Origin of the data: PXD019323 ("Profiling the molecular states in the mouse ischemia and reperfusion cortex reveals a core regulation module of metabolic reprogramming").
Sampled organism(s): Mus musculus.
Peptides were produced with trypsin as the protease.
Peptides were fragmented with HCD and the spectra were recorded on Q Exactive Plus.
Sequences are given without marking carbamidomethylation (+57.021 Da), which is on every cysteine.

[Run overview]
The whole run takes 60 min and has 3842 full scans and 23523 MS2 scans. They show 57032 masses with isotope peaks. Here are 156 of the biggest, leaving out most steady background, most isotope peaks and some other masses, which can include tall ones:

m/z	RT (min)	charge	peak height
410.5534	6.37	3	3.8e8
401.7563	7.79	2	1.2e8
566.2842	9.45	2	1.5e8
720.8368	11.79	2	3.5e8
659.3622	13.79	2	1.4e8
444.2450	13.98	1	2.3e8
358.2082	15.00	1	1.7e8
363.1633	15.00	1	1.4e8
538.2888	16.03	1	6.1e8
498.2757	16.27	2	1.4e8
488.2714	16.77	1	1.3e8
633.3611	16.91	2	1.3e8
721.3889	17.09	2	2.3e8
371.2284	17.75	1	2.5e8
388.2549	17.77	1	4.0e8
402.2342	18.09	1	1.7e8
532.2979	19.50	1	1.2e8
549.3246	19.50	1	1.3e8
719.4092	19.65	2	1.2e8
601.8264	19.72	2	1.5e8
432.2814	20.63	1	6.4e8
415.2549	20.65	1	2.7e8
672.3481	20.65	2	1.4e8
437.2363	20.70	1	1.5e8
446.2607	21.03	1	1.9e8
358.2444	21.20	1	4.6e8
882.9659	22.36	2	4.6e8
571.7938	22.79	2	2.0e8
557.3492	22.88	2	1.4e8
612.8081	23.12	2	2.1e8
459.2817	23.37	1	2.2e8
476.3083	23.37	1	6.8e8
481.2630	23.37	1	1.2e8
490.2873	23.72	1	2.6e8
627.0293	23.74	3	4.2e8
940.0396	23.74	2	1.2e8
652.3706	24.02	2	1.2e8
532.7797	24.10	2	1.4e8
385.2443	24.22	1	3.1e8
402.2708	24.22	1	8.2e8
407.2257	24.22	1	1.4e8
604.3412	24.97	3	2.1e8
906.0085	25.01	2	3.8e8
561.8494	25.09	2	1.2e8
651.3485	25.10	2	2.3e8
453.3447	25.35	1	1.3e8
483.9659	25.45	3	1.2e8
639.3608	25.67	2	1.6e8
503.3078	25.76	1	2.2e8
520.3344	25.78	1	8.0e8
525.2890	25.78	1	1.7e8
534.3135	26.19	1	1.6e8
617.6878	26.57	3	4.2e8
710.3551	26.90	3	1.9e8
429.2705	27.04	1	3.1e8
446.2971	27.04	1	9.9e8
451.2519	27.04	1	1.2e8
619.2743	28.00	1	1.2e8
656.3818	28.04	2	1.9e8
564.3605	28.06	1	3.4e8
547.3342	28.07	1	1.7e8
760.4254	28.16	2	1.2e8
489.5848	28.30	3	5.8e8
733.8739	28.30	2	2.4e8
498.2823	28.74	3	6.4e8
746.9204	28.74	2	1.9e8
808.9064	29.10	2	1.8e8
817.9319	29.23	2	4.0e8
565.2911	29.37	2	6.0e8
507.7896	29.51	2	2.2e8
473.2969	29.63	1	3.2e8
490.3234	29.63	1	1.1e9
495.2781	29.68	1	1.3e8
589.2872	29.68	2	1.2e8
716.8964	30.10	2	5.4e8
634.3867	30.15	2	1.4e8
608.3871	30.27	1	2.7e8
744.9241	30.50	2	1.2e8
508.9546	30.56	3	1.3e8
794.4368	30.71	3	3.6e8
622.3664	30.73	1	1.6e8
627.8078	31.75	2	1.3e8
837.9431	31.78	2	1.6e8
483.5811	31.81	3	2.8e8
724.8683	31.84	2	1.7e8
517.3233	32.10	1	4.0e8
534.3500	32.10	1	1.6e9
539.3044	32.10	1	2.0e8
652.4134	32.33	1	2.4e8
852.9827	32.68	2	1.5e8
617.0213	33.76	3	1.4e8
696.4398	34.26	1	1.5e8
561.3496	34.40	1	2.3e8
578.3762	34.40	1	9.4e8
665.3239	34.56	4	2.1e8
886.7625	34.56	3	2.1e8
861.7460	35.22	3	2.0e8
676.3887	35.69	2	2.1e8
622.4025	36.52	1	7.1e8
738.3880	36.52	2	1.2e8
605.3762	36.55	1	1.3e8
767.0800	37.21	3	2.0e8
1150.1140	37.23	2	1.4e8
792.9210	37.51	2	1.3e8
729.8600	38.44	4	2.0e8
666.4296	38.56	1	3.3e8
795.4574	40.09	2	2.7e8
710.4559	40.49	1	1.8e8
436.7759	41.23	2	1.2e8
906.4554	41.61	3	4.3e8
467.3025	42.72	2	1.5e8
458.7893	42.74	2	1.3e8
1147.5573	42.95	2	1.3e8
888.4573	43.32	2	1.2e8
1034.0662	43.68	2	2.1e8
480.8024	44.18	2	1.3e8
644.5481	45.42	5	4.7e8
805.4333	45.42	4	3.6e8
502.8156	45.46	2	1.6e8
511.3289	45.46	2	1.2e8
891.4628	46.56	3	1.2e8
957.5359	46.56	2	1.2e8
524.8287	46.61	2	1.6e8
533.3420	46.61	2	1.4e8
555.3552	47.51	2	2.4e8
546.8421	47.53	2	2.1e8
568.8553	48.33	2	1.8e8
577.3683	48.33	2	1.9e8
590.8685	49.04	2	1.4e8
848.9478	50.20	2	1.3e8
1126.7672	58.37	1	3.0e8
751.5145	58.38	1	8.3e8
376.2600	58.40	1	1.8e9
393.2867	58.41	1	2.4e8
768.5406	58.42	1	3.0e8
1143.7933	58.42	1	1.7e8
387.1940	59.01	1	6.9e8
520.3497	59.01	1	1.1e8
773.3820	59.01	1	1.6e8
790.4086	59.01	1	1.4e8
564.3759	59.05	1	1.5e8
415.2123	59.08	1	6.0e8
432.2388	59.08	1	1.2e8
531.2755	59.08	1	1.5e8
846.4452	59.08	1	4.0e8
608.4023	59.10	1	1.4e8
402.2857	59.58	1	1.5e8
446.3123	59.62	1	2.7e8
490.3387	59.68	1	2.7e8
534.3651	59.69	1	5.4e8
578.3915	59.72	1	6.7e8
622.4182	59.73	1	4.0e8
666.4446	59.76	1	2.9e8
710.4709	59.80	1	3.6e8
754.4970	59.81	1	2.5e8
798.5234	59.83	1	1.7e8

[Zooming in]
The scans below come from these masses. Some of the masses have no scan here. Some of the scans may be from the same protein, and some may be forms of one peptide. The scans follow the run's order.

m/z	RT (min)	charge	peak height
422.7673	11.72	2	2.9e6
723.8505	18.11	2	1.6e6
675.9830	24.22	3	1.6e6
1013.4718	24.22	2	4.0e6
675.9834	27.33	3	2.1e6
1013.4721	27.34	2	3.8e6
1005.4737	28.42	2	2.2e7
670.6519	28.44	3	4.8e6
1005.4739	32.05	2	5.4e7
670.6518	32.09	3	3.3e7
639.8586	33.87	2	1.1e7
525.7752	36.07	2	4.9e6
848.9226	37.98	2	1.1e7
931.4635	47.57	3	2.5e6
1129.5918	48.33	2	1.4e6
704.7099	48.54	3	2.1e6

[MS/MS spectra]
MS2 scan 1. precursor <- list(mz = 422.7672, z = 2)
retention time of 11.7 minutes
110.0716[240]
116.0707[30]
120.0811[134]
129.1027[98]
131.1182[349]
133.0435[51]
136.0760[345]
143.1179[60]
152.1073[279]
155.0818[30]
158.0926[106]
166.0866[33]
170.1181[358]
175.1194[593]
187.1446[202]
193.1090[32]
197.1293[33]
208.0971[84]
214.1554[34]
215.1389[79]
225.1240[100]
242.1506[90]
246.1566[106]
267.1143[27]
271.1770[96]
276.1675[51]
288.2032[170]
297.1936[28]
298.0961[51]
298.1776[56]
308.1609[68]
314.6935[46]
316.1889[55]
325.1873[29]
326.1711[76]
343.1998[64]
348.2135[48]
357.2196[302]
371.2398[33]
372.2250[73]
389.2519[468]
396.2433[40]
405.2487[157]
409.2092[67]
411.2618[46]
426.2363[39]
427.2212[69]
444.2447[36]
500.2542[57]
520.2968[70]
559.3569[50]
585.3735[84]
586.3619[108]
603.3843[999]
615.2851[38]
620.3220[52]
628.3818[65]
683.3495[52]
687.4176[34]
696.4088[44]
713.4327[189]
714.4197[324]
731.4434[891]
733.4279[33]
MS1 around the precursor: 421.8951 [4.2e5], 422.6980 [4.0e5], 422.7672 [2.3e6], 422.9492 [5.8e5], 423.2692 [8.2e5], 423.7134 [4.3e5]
Top candidate: LQITLTR
Reliability: moderate, 80%
Competing matches: n/a
Peak labels:
mz,ion
603.3843,y5
731.4434,y6
175.1194,y1
389.2519,y3
714.4197,y6-NH3
357.2196,y6-H2O 2+
187.1446,int IT-CO
713.4327,y6-H2O
586.3619,y5-NH3
158.0926,y1-NH3
225.1240,b2-NH3
242.1506,b2
585.3735,y5-H2O
215.1389,int IT
372.2250,y3-NH3
343.1998,int QIT
298.1776,int TLT-H2O
316.1889,int TLT
276.1675,y2
214.1554,a2
371.2398,y3-H2O
197.1293,int IT-H2O
325.1873,int QIT-H2O

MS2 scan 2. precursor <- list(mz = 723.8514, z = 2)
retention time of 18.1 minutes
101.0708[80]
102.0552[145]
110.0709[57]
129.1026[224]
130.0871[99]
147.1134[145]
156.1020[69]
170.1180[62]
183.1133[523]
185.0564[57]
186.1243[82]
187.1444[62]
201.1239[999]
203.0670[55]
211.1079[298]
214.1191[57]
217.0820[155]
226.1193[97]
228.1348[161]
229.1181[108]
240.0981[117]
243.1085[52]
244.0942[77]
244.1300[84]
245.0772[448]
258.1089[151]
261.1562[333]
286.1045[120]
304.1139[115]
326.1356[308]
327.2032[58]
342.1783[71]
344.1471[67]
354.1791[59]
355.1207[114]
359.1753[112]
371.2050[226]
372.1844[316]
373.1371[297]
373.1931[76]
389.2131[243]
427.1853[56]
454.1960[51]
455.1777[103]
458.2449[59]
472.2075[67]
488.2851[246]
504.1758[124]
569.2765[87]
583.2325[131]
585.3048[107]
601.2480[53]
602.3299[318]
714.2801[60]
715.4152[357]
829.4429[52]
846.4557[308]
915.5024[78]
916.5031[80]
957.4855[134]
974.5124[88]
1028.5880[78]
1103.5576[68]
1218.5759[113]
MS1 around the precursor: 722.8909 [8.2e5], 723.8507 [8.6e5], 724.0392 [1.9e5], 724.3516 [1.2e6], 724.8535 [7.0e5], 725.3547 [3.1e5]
Top candidate: EVDEQMLNVQNK
Reliability: very high, 99%
Competing matches: n/a
Source protein: Tubulin beta-5 chain (Tubb5, P99024) (or a close relative)
Peak labels:
mz,ion
201.1239,a2
245.0772,int DE
715.4152,y6
261.1562,y2
602.3299,y5
372.1844,y3-NH3
326.1356,b3-H2O
846.4557,y7
211.1079,b2-H2O
373.1371,int DEQ
488.2851,y4
389.2131,y3
371.2050,y3-H2O
129.1026,y1-H2O
228.1348,int LN
217.0820,int DE-CO
258.1089,int EQ
102.0552,a1
147.1134,y1
957.4855,y8-NH3
583.2325,b5-H2O
504.1758,int DEQM
240.0981,int EQ-H2O
1218.5759,y10
359.1753,int MLN
229.1181,b2
585.3048,y5-NH3
455.1777,b4-H2O
130.0871,y1-NH3
974.5124,y8
244.1300,y2-NH3
186.1243,int NV-CO
101.0708,imm(Q)
373.1931,int QML
342.1783,int NVQ
1103.5576,y9
344.1471,b3
472.2075,int VDEQ
714.2801,b6-H2O
458.2449,int MLNV
327.2032,int LNV
214.1191,int NV
601.2480,b5
243.1085,int QN

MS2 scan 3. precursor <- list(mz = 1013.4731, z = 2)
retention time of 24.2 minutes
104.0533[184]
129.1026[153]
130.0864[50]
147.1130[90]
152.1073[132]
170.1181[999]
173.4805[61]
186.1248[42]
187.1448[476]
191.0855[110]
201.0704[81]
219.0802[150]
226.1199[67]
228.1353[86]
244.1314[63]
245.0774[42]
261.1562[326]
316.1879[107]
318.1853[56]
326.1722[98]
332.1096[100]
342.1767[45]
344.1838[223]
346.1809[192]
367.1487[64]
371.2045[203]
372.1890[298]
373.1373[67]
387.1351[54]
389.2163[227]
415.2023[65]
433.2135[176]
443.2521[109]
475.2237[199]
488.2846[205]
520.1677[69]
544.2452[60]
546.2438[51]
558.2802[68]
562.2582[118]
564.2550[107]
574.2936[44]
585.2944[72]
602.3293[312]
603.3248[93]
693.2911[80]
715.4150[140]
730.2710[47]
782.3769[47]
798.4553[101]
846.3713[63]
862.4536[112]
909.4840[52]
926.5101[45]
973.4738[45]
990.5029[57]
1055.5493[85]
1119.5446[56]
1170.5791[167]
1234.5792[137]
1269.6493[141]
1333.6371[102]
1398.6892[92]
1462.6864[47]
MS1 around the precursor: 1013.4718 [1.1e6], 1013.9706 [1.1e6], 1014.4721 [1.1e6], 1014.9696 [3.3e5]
Compared with scan 2, the neutral mass is about 579.24 Da heavier. Shared peaks include that scan's y1, y2, y3, y4, y5 and y6.
Top candidate: MSMK[hydroxyisobutyryl]EVDEQM[Oxidation]LNVQNK
Reliability: high, 90%
Competing matches: n/a
Source protein: Tubulin beta-5 chain (Tubb5, P99024) (or a close relative)
Peak labels:
mz,ion
261.1562,y2
602.3293,y5
372.1890,y3-NH3
389.2163,y3
488.2846,y4
371.2045,y3-H2O
475.2237,int MK[hydroxyisobutyryl]E
104.0533,imm(M)
433.2135,int SMK[hydroxyisobutyryl]
1170.5791,y10-CH4SO
129.1026,y1-H2O
219.0802,b2
1269.6493,y11-CH4SO
715.4150,y6
1234.5792,y10
562.2582,int SMK[hydroxyisobutyryl]E
862.4536,y7
191.0855,a2
443.2521,int K[hydroxyisobutyryl]EV
564.2550,b4
1333.6371,y11
332.1096,b3-H2O
1398.6892,y12-CH4SO
147.1130,y1
1055.5493,y9-CH4SO
201.0704,b2-H2O
693.2911,b5
585.2944,y5-NH3
520.1677,int DEQM[Oxidation]
558.2802,int K[hydroxyisobutyryl]EVD
373.1373,int DEQ
415.2023,int SMK[hydroxyisobutyryl]-H2O
244.1314,y2-NH3
990.5029,y8
1119.5446,y9
546.2438,b4-H2O
130.0864,y1-NH3
1462.6864,y12
342.1767,int NVQ
973.4738,y8-NH3
926.5101,y8-CH4SO
574.2936,int MK[hydroxyisobutyryl]EV

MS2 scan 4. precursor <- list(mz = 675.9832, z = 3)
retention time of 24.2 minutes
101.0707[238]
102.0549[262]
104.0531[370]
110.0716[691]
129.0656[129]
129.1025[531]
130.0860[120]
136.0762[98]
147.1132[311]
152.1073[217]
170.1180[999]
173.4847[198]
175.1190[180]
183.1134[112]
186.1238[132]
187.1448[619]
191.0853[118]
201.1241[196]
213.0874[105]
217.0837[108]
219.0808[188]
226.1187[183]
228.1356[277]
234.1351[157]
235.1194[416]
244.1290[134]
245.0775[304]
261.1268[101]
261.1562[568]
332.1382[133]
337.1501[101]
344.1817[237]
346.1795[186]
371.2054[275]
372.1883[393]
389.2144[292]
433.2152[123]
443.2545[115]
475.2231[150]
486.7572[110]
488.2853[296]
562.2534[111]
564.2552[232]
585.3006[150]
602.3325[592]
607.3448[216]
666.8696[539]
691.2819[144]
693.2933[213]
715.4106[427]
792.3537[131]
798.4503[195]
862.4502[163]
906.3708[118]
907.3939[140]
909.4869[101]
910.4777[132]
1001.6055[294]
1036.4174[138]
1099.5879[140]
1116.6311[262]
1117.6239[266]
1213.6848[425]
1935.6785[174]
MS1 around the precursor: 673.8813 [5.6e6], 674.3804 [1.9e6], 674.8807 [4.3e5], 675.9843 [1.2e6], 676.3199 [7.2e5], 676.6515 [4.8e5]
Same neutral mass as scan 3, at another charge and at about the same time. The peaks in common include that scan's b5, y1, y2, y3, y4, y5, y6 and y7.
Top candidate: MSMK[hydroxyisobutyryl]EVDEQM[Oxidation]LNVQNK
Reliability: high, 85%
Competing matches: n/a
Source protein: Tubulin beta-5 chain (Tubb5, P99024) (or a close relative)
Peak labels:
mz,ion
602.3325,y5
261.1562,y2
129.1025,y1-H2O
715.4106,y6
372.1883,y3-NH3
104.0531,imm(M)
147.1132,y1
488.2853,y4
389.2144,y3
371.2054,y3-H2O
102.0549,imm(E)
101.0707,imm(Q)
564.2552,b4
693.2933,b5
798.4503,y7-CH4SO
219.0808,b2
862.4502,y7
475.2231,int MK[hydroxyisobutyryl]E
585.3006,y5-NH3
907.3939,b7
1036.4174,b8
244.1290,y2-NH3
792.3537,b6
433.2152,int SMK[hydroxyisobutyryl]
130.0860,y1-NH3
191.0853,a2
443.2545,int K[hydroxyisobutyryl]EV
562.2534,int SMK[hydroxyisobutyryl]E

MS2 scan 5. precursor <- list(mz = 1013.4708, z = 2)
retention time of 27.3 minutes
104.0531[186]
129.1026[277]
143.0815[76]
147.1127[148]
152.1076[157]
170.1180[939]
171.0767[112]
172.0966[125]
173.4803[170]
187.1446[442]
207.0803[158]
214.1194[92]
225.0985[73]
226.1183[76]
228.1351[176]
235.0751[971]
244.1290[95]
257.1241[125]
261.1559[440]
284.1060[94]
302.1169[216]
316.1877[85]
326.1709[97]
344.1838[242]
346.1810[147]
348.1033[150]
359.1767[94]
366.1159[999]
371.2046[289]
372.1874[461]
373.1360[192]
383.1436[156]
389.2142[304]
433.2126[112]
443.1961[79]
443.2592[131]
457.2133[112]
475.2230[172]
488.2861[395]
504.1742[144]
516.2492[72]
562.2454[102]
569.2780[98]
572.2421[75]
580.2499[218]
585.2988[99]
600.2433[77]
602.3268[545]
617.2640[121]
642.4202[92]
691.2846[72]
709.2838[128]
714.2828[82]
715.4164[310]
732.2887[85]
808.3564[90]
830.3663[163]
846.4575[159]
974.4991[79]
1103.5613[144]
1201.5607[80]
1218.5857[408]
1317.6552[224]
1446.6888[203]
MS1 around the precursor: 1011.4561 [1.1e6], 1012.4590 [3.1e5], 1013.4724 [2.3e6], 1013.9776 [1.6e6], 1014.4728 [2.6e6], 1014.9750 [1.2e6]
Same neutral mass as scan 4, at another charge, but 3 min later. A modification may sit on another residue here, which would move the fragments between the two sites. The peaks in common include scan 4's y1, y2, y3, y4, y5 and y6.
Top candidate: M[Oxidation]SMK[hydroxyisobutyryl]EVDEQMLNVQNK
Reliability: high, 85%
Competing matches: n/a
Source protein: Tubulin beta-5 chain (Tubb5, P99024) (or a close relative)
Peak labels:
mz,ion
366.1159,b3
235.0751,b2
602.3268,y5
372.1874,y3-NH3
261.1559,y2
1218.5857,y10
488.2861,y4
715.4164,y6
389.2142,y3
371.2046,y3-H2O
129.1026,y1-H2O
344.1838,int K[hydroxyisobutyryl]E
1317.6552,y11
580.2499,b4
302.1169,b3-CH4SO
1446.6888,y12
373.1360,int DEQ
104.0531,imm(M)
228.1351,int LN
475.2230,int MK[hydroxyisobutyryl]E
846.4575,y7
207.0803,a2
348.1033,b3-H2O
147.1127,y1
346.1810,int MK[hydroxyisobutyryl]
504.1742,int DEQM
1103.5613,y9
709.2838,b5
433.2126,int SMK[hydroxyisobutyryl]
457.2133,int MK[hydroxyisobutyryl]E-H2O
171.0767,b2-CH4SO
562.2454,b4-H2O
585.2988,y5-NH3
326.1709,int K[hydroxyisobutyryl]E-H2O
244.1290,y2-NH3
359.1767,int MLN
214.1194,int NV
808.3564,b6
316.1877,int K[hydroxyisobutyryl]E-CO
1201.5607,y10-NH3
974.4991,y8
691.2846,b5-H2O
516.2492,b4-CH4SO

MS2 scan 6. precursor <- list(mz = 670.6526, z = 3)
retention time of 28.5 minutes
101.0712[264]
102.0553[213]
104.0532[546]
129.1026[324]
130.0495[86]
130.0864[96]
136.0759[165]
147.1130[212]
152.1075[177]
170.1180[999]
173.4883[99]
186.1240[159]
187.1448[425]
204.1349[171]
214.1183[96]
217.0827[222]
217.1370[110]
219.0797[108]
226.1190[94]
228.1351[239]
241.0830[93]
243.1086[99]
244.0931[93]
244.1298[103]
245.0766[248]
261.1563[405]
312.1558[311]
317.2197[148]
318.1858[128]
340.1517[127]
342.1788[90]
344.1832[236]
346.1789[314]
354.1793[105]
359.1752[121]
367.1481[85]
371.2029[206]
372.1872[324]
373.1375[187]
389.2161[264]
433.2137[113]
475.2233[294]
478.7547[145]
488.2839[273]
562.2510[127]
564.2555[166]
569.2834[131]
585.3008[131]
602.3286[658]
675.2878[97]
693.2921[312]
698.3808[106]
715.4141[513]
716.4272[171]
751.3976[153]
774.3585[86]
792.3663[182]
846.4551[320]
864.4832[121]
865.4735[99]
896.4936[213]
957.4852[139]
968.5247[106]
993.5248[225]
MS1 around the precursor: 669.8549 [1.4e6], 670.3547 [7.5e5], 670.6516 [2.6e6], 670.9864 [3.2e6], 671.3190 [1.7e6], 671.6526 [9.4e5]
Relative to scan 5, the neutral mass is about 15.99 Da lighter. Shared peaks include scan 5's y1, y2, y3, y4, y5, y6 and y7. Moved by the same mass: scan 5's b2 to 219.0797, b4 to 564.2555, b5 to 693.2921, b6 to 792.3663.
Top candidate: MSMK[hydroxyisobutyryl]EVDEQMLNVQNK
Reliability: high, 90%
Competing matches: n/a
Source protein: Tubulin beta-5 chain (Tubb5, P99024) (or a close relative)
Peak labels:
mz,ion
602.3286,y5
104.0532,imm(M)
715.4141,y6
261.1563,y2
372.1872,y3-NH3
129.1026,y1-H2O
846.4551,y7
693.2921,b5
475.2233,int MK[hydroxyisobutyryl]E
488.2839,y4
101.0712,imm(Q)
389.2161,y3
102.0553,imm(E)
147.1130,y1
371.2029,y3-H2O
373.1375,int DEQ
792.3663,b6
564.2555,b4
957.4852,y8-NH3
585.3008,y5-NH3
359.1752,int MLN
433.2137,int SMK[hydroxyisobutyryl]
219.0797,b2
698.3808,y6-NH3
244.1298,y2-NH3
675.2878,b5-H2O
130.0864,y1-NH3
342.1788,int NVQ
774.3585,b6-H2O

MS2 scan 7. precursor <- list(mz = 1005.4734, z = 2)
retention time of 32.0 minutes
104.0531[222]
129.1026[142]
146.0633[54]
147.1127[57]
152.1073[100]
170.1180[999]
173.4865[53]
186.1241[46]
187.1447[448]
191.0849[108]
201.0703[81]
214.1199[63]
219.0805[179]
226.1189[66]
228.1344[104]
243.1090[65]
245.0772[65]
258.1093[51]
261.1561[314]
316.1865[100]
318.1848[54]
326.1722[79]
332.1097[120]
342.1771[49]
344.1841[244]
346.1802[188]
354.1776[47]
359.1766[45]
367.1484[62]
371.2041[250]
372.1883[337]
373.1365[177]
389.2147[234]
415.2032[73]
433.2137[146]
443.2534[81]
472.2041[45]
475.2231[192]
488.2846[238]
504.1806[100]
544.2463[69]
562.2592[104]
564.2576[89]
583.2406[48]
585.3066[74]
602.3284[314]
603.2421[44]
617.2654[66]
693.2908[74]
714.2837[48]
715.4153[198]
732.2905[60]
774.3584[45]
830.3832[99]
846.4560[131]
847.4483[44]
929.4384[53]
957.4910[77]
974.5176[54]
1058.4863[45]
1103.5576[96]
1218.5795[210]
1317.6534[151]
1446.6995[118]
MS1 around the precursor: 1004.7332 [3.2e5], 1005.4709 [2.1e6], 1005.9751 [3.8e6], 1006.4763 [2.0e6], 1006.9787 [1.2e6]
The same neutral mass as scan 6, in a different charge state, but 4 min later. Shared peaks include scan 6's b5, y1, y2, y3, y4, y5, y6 and y7.
Top candidate: MSMK[hydroxyisobutyryl]EVDEQMLNVQNK
Reliability: high, 90%
Competing matches: n/a
Source protein: Tubulin beta-5 chain (Tubb5, P99024) (or a close relative)
Peak labels:
mz,ion
372.1883,y3-NH3
261.1561,y2
602.3284,y5
371.2041,y3-H2O
344.1841,int K[hydroxyisobutyryl]E
488.2846,y4
389.2147,y3
104.0531,imm(M)
1218.5795,y10
715.4153,y6
475.2231,int MK[hydroxyisobutyryl]E
346.1802,int MK[hydroxyisobutyryl]
219.0805,b2
373.1365,int DEQ
1317.6534,y11
433.2137,int SMK[hydroxyisobutyryl]
129.1026,y1-H2O
846.4560,y7
332.1097,b3-H2O
1446.6995,y12
191.0849,a2
562.2592,int SMK[hydroxyisobutyryl]E
228.1344,int LN
504.1806,int DEQM
316.1865,int K[hydroxyisobutyryl]E-CO
1103.5576,y9
564.2576,b4
201.0703,b2-H2O
443.2534,int K[hydroxyisobutyryl]EV
326.1722,int K[hydroxyisobutyryl]E-H2O
957.4910,y8-NH3
585.3066,y5-NH3
693.2908,b5
415.2032,int SMK[hydroxyisobutyryl]-H2O
245.0772,int DE
243.1090,int QN
214.1199,int NV
147.1127,y1
318.1848,int MK[hydroxyisobutyryl]-CO
974.5176,y8
258.1093,int EQ
342.1771,int NVQ
186.1241,int NV-CO
774.3584,b6-H2O
359.1766,int MLN
472.2041,int VDEQ

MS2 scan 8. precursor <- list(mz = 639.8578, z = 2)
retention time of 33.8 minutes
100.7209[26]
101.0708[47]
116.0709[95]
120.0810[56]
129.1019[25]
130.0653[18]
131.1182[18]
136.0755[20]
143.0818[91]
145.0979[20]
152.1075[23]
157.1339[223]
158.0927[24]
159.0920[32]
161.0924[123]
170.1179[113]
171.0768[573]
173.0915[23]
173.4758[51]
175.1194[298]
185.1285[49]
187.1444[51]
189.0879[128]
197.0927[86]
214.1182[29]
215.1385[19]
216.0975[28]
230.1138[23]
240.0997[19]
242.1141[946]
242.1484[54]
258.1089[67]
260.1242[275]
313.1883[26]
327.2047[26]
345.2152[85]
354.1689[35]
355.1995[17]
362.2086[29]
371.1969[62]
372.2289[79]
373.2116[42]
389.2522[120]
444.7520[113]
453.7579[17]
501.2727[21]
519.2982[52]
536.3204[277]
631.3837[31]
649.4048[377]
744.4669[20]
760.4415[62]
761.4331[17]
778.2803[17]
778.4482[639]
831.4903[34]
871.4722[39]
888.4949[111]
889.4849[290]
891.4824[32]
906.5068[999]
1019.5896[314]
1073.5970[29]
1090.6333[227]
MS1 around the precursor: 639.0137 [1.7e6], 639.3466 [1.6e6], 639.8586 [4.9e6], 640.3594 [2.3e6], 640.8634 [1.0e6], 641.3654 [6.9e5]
Top candidate: STAIQELFK[hydroxyisobutyryl]R
Reliability: high, 90%
Competing matches: n/a
Source protein: Tubulin beta-5 chain (Tubb5, P99024) (or a close relative)
Peak labels:
mz,ion
906.5068,y6
242.1141,b3-H2O
778.4482,y5
171.0768,b2-H2O
649.4048,y4
1019.5896,y7
175.1194,y1
889.4849,y6-NH3
536.3204,y3
260.1242,b3
1090.6333,y8
157.1339,int AI-CO
189.0879,b2
161.0924,a2
389.2522,y2
444.7520,y6-H2O 2+
888.4949,y6-H2O
345.2152,a4
372.2289,y2-NH3
258.1089,int QE
760.4415,y5-H2O
120.0810,imm(F)
242.1484,int IQ
519.2982,y3-NH3
185.1285,int AI
101.0708,imm(Q)
373.2116,b4
1073.5970,y8-NH3
362.2086,int FK[hydroxyisobutyryl]
313.1883,int AIQ
158.0927,y1-NH3
173.0915,int TA
230.1138,int QE-CO
501.2727,b5
145.0979,int TA-CO
240.0997,int QE-H2O
355.1995,b4-H2O
453.7579,y6 2+

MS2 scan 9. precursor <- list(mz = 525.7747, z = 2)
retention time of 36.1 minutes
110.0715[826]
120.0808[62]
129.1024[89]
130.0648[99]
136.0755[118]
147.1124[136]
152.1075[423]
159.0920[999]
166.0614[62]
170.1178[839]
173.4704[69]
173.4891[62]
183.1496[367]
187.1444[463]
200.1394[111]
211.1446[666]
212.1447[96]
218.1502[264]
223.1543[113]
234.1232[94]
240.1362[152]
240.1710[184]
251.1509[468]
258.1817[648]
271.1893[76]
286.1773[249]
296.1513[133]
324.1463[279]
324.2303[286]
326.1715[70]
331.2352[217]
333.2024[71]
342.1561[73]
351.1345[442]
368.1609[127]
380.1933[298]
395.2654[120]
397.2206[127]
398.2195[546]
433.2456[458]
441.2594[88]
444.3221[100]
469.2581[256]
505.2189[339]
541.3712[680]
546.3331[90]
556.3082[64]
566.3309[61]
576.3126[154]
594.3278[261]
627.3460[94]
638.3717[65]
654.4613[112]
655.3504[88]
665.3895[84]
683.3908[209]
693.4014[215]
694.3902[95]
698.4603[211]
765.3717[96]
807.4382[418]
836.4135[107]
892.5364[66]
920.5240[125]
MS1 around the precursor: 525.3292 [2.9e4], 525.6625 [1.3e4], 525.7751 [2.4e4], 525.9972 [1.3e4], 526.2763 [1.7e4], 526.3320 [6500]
Top candidate: K[hydroxyisobutyryl]AFLHWY
Reliability: low, 60%
Competing matches: n/a
Source protein: Tubulin beta-5 chain (Tubb5, P99024) (or a close relative), if the peptide is right
Peak labels:
mz,ion
159.0920,imm(W)
110.0715,imm(H)
258.1817,a2
398.2195,int FLH
187.1444,a1
433.2456,b3
505.2189,y3
469.2581,int AFLH
286.1773,b2
683.3908,b5
368.1609,y2
136.0755,imm(Y)
836.4135,y6
765.3717,y5
546.3331,b4
120.0808,imm(F)

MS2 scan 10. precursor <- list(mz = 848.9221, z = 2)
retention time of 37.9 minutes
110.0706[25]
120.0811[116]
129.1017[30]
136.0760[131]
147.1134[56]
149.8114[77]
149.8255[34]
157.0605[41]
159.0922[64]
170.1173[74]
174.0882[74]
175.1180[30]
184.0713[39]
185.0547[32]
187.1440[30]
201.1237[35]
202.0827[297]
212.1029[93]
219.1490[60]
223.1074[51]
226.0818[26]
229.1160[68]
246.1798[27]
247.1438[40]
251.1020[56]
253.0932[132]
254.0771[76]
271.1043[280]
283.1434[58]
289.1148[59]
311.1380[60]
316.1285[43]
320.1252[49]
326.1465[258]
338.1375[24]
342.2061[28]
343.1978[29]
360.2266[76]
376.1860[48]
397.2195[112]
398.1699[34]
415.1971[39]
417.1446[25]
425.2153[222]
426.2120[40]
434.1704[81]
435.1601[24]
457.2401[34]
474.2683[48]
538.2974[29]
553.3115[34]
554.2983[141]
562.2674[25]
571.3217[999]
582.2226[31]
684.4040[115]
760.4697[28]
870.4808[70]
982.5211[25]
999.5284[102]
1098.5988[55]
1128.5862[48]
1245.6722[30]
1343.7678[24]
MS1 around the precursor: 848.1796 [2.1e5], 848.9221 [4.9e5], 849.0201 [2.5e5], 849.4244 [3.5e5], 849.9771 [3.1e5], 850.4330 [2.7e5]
Top candidate: NSSYFVEWIPNNVK
Reliability: very high, 99%
Competing matches: n/a
Source protein: Tubulin beta-5 chain (Tubb5, P99024) (or a close relative)
Peak labels:
mz,ion
571.3217,y5
202.0827,b2
271.1043,b3-H2O
326.1465,int PNN
425.2153,int PNNV
554.2983,y5-NH3
136.0760,imm(Y)
120.0811,imm(F)
684.4040,y6
999.5284,y8
212.1029,int PN
434.1704,b4-H2O
360.2266,y3
174.0882,a2
870.4808,y7
159.0922,imm(W)
311.1380,int YF
219.1490,int FV-CO
289.1148,b3
283.1434,int YF-CO
147.1134,y1
251.1020,int SY
1098.5988,y9
223.1074,int SY-CO
320.1252,int SSY-H2O
474.2683,y4
376.1860,int FVE
316.1285,int EW
247.1438,int FV
415.1971,int VEW
184.0713,b2-H2O
398.1699,int SYF
457.2401,y4-NH3
185.0547,b2-NH3
582.2226,b5-NH3
129.1017,y1-H2O
1245.6722,y10
343.1978,y3-NH3
246.1798,y2
562.2674,int FVEW
338.1375,int SSY

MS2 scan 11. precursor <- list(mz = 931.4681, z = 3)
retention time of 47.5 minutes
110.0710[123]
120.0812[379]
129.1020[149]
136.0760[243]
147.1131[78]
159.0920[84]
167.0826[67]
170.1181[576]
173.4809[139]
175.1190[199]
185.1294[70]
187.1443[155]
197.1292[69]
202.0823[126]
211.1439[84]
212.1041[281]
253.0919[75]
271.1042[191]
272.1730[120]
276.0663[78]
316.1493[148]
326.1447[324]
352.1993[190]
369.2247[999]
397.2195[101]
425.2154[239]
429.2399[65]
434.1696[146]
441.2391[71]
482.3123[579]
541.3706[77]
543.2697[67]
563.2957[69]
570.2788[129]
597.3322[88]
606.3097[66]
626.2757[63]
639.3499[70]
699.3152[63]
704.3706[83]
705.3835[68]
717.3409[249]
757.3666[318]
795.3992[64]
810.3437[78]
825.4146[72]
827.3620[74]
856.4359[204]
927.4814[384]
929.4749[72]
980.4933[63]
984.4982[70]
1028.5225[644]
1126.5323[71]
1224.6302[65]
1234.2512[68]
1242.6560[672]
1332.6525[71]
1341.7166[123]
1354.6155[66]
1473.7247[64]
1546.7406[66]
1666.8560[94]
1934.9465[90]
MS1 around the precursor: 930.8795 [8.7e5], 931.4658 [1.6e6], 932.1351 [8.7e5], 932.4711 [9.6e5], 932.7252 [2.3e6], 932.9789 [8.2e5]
Compared with scan 10, this peptide measures about 1095.55 Da heavier. The peaks in common include that scan's b2. Shifted by that mass: that scan's y1 to 1242.6560 (y10 here), y2 to 1341.7166 (y11 here), y5 to 1666.8560 (y14 here).
Top candidate: NSSYFVEWIPNNVK[hydroxyisobutyryl]TAVCDIPPR
Reliability: high, 90%
Competing matches: n/a
Source protein: Tubulin beta-5 chain (Tubb5, P99024) (or a close relative)
Peak labels:
mz,ion
369.2247,y3
1242.6560,y10
1028.5225,y9
482.3123,y4
927.4814,y8
120.0812,imm(F)
326.1447,int PNN
757.3666,y6
212.1041,int PN
136.0760,imm(Y)
425.2154,int PNNV
856.4359,y7
175.1190,y1
271.1042,b3-H2O
352.1993,y3-NH3
434.1696,b4-H2O
202.0823,b2
1341.7166,y11
272.1730,y2
1666.8560,y14
597.3322,y5
211.1439,int IP
159.0920,imm(W)
810.3437,b7-NH3
276.0663,int CD
827.3620,b7
825.4146,y14-NH3 2+
1126.5323,b9
639.3499,int PNNVK[hydroxyisobutyryl]
1224.6302,y10-H2O

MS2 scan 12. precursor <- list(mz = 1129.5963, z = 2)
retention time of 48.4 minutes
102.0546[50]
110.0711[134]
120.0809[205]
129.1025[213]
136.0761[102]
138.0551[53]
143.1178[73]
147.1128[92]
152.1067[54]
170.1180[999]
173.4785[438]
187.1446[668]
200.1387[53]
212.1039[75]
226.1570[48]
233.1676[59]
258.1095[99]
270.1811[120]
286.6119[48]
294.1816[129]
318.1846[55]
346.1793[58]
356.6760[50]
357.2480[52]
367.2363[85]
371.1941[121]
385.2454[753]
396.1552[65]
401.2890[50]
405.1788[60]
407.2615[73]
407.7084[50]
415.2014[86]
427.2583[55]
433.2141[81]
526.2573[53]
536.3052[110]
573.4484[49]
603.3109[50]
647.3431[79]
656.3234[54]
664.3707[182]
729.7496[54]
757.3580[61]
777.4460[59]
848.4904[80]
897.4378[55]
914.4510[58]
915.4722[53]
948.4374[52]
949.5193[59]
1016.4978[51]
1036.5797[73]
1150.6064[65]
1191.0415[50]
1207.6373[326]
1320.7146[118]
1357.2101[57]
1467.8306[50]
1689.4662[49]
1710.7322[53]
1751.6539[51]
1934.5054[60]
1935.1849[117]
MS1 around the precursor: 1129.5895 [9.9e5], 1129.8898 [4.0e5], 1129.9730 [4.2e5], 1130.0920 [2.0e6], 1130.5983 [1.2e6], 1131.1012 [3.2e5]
Top candidate: GLK[Lactyl]M[Oxidation]AVTFIGNSTAIQELFK with an M+2 precursor
Reliability: high, 90%
Competing matches: n/a
Source protein: Tubulin beta-5 chain (Tubb5, P99024)
Peak labels:
mz,ion
1207.6373,y11
129.1025,y1-H2O
120.0809,imm(F)
664.3707,y5
294.1816,y2
371.1941,int IQE
1320.7146,y12
536.3052,y4
147.1128,y1
848.4904,y7
647.3431,y5-NH3
1036.5797,y9
143.1178,a2
407.2615,y3
1150.6064,y10
777.4460,y6
949.5193,y8
102.0546,imm(E)

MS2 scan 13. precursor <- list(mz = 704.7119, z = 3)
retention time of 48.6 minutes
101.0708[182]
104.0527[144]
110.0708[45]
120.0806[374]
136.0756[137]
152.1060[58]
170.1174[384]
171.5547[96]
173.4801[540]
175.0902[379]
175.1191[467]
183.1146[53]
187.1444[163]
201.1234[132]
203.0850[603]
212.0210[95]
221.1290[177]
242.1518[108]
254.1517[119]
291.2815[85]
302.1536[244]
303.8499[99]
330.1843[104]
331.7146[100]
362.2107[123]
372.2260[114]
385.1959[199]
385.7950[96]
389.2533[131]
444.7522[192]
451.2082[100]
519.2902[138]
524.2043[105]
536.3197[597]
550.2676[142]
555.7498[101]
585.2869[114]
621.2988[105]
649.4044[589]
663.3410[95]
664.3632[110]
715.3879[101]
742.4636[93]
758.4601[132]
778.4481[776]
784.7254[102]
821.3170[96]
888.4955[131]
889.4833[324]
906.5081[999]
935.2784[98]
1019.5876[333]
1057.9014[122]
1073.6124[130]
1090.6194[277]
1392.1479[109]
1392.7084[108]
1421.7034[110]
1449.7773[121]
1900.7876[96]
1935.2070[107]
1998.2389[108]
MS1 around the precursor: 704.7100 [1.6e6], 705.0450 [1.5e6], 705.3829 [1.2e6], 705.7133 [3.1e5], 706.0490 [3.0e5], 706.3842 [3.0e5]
Against scan 8, the neutral mass is about 833.41 Da heavier. The peaks in common include that scan's y1, y2, y3, y4, y5, y6, y7 and y8.
Top candidate: MAVTFIGNSTAIQELFK[hydroxyisobutyryl]R
Reliability: high, 90%
Competing matches: n/a
Source protein: Tubulin beta-5 chain (Tubb5, P99024)
Peak labels:
mz,ion
906.5081,y6
778.4481,y5
203.0850,b2
536.3197,y3
649.4044,y4
175.1191,y1
175.0902,a2
120.0806,imm(F)
1019.5876,y7
889.4833,y6-NH3
1090.6194,y8
302.1536,b3
385.1959,b4-H2O
444.7522,y6-H2O 2+
101.0708,imm(Q)
104.0527,imm(M)
550.2676,b5
519.2902,y3-NH3
201.1234,int VT
888.4955,y6-H2O
389.2533,y2
1073.6124,y8-NH3
362.2107,int FK[hydroxyisobutyryl]
1449.7773,y12
372.2260,y2-NH3
242.1518,int IQ
183.1146,int VT-H2O

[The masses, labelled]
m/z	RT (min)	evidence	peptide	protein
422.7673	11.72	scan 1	LQITLTR (uncertain)	-
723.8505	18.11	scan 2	EVDEQMLNVQNK	Tubb5 (or a close relative)
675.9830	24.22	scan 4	MSMK[hydroxyisobutyryl]EVDEQM[Oxidation]LNVQNK	Tubb5 (or a close relative)
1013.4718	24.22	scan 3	MSMK[hydroxyisobutyryl]EVDEQM[Oxidation]LNVQNK	Tubb5 (or a close relative)
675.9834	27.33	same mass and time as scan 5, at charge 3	M[Oxidation]SMK[hydroxyisobutyryl]EVDEQMLNVQNK	Tubb5 (or a close relative)
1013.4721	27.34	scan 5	M[Oxidation]SMK[hydroxyisobutyryl]EVDEQMLNVQNK	Tubb5 (or a close relative)
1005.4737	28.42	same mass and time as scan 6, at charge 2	MSMK[hydroxyisobutyryl]EVDEQMLNVQNK	Tubb5 (or a close relative)
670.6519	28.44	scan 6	MSMK[hydroxyisobutyryl]EVDEQMLNVQNK	Tubb5 (or a close relative)
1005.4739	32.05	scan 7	MSMK[hydroxyisobutyryl]EVDEQMLNVQNK	Tubb5 (or a close relative)
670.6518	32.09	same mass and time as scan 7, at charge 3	MSMK[hydroxyisobutyryl]EVDEQMLNVQNK	Tubb5 (or a close relative)
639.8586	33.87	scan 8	STAIQELFK[hydroxyisobutyryl]R	Tubb5 (or a close relative)
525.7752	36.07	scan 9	K[hydroxyisobutyryl]AFLHWY (uncertain)	Tubb5 (or a close relative), if the peptide is right
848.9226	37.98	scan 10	NSSYFVEWIPNNVK	Tubb5 (or a close relative)
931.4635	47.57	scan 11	NSSYFVEWIPNNVK[hydroxyisobutyryl]TAVCDIPPR	Tubb5 (or a close relative)
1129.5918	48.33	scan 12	GLK[Lactyl]M[Oxidation]AVTFIGNSTAIQELFK with an M+2 precursor	Tubb5
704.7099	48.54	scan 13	MAVTFIGNSTAIQELFK[hydroxyisobutyryl]R	Tubb5

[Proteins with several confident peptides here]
- Scans 2, 3, 4, 5, 6, 7, 8, 10, 11, 12 and 13: 7 peptides of Tubulin beta-5 chain (Tubb5, P99024). These scans cover residues 321-380 of its 444 residues. 5 of the peptides could also come from a close relative. Scan 9 may belong here too.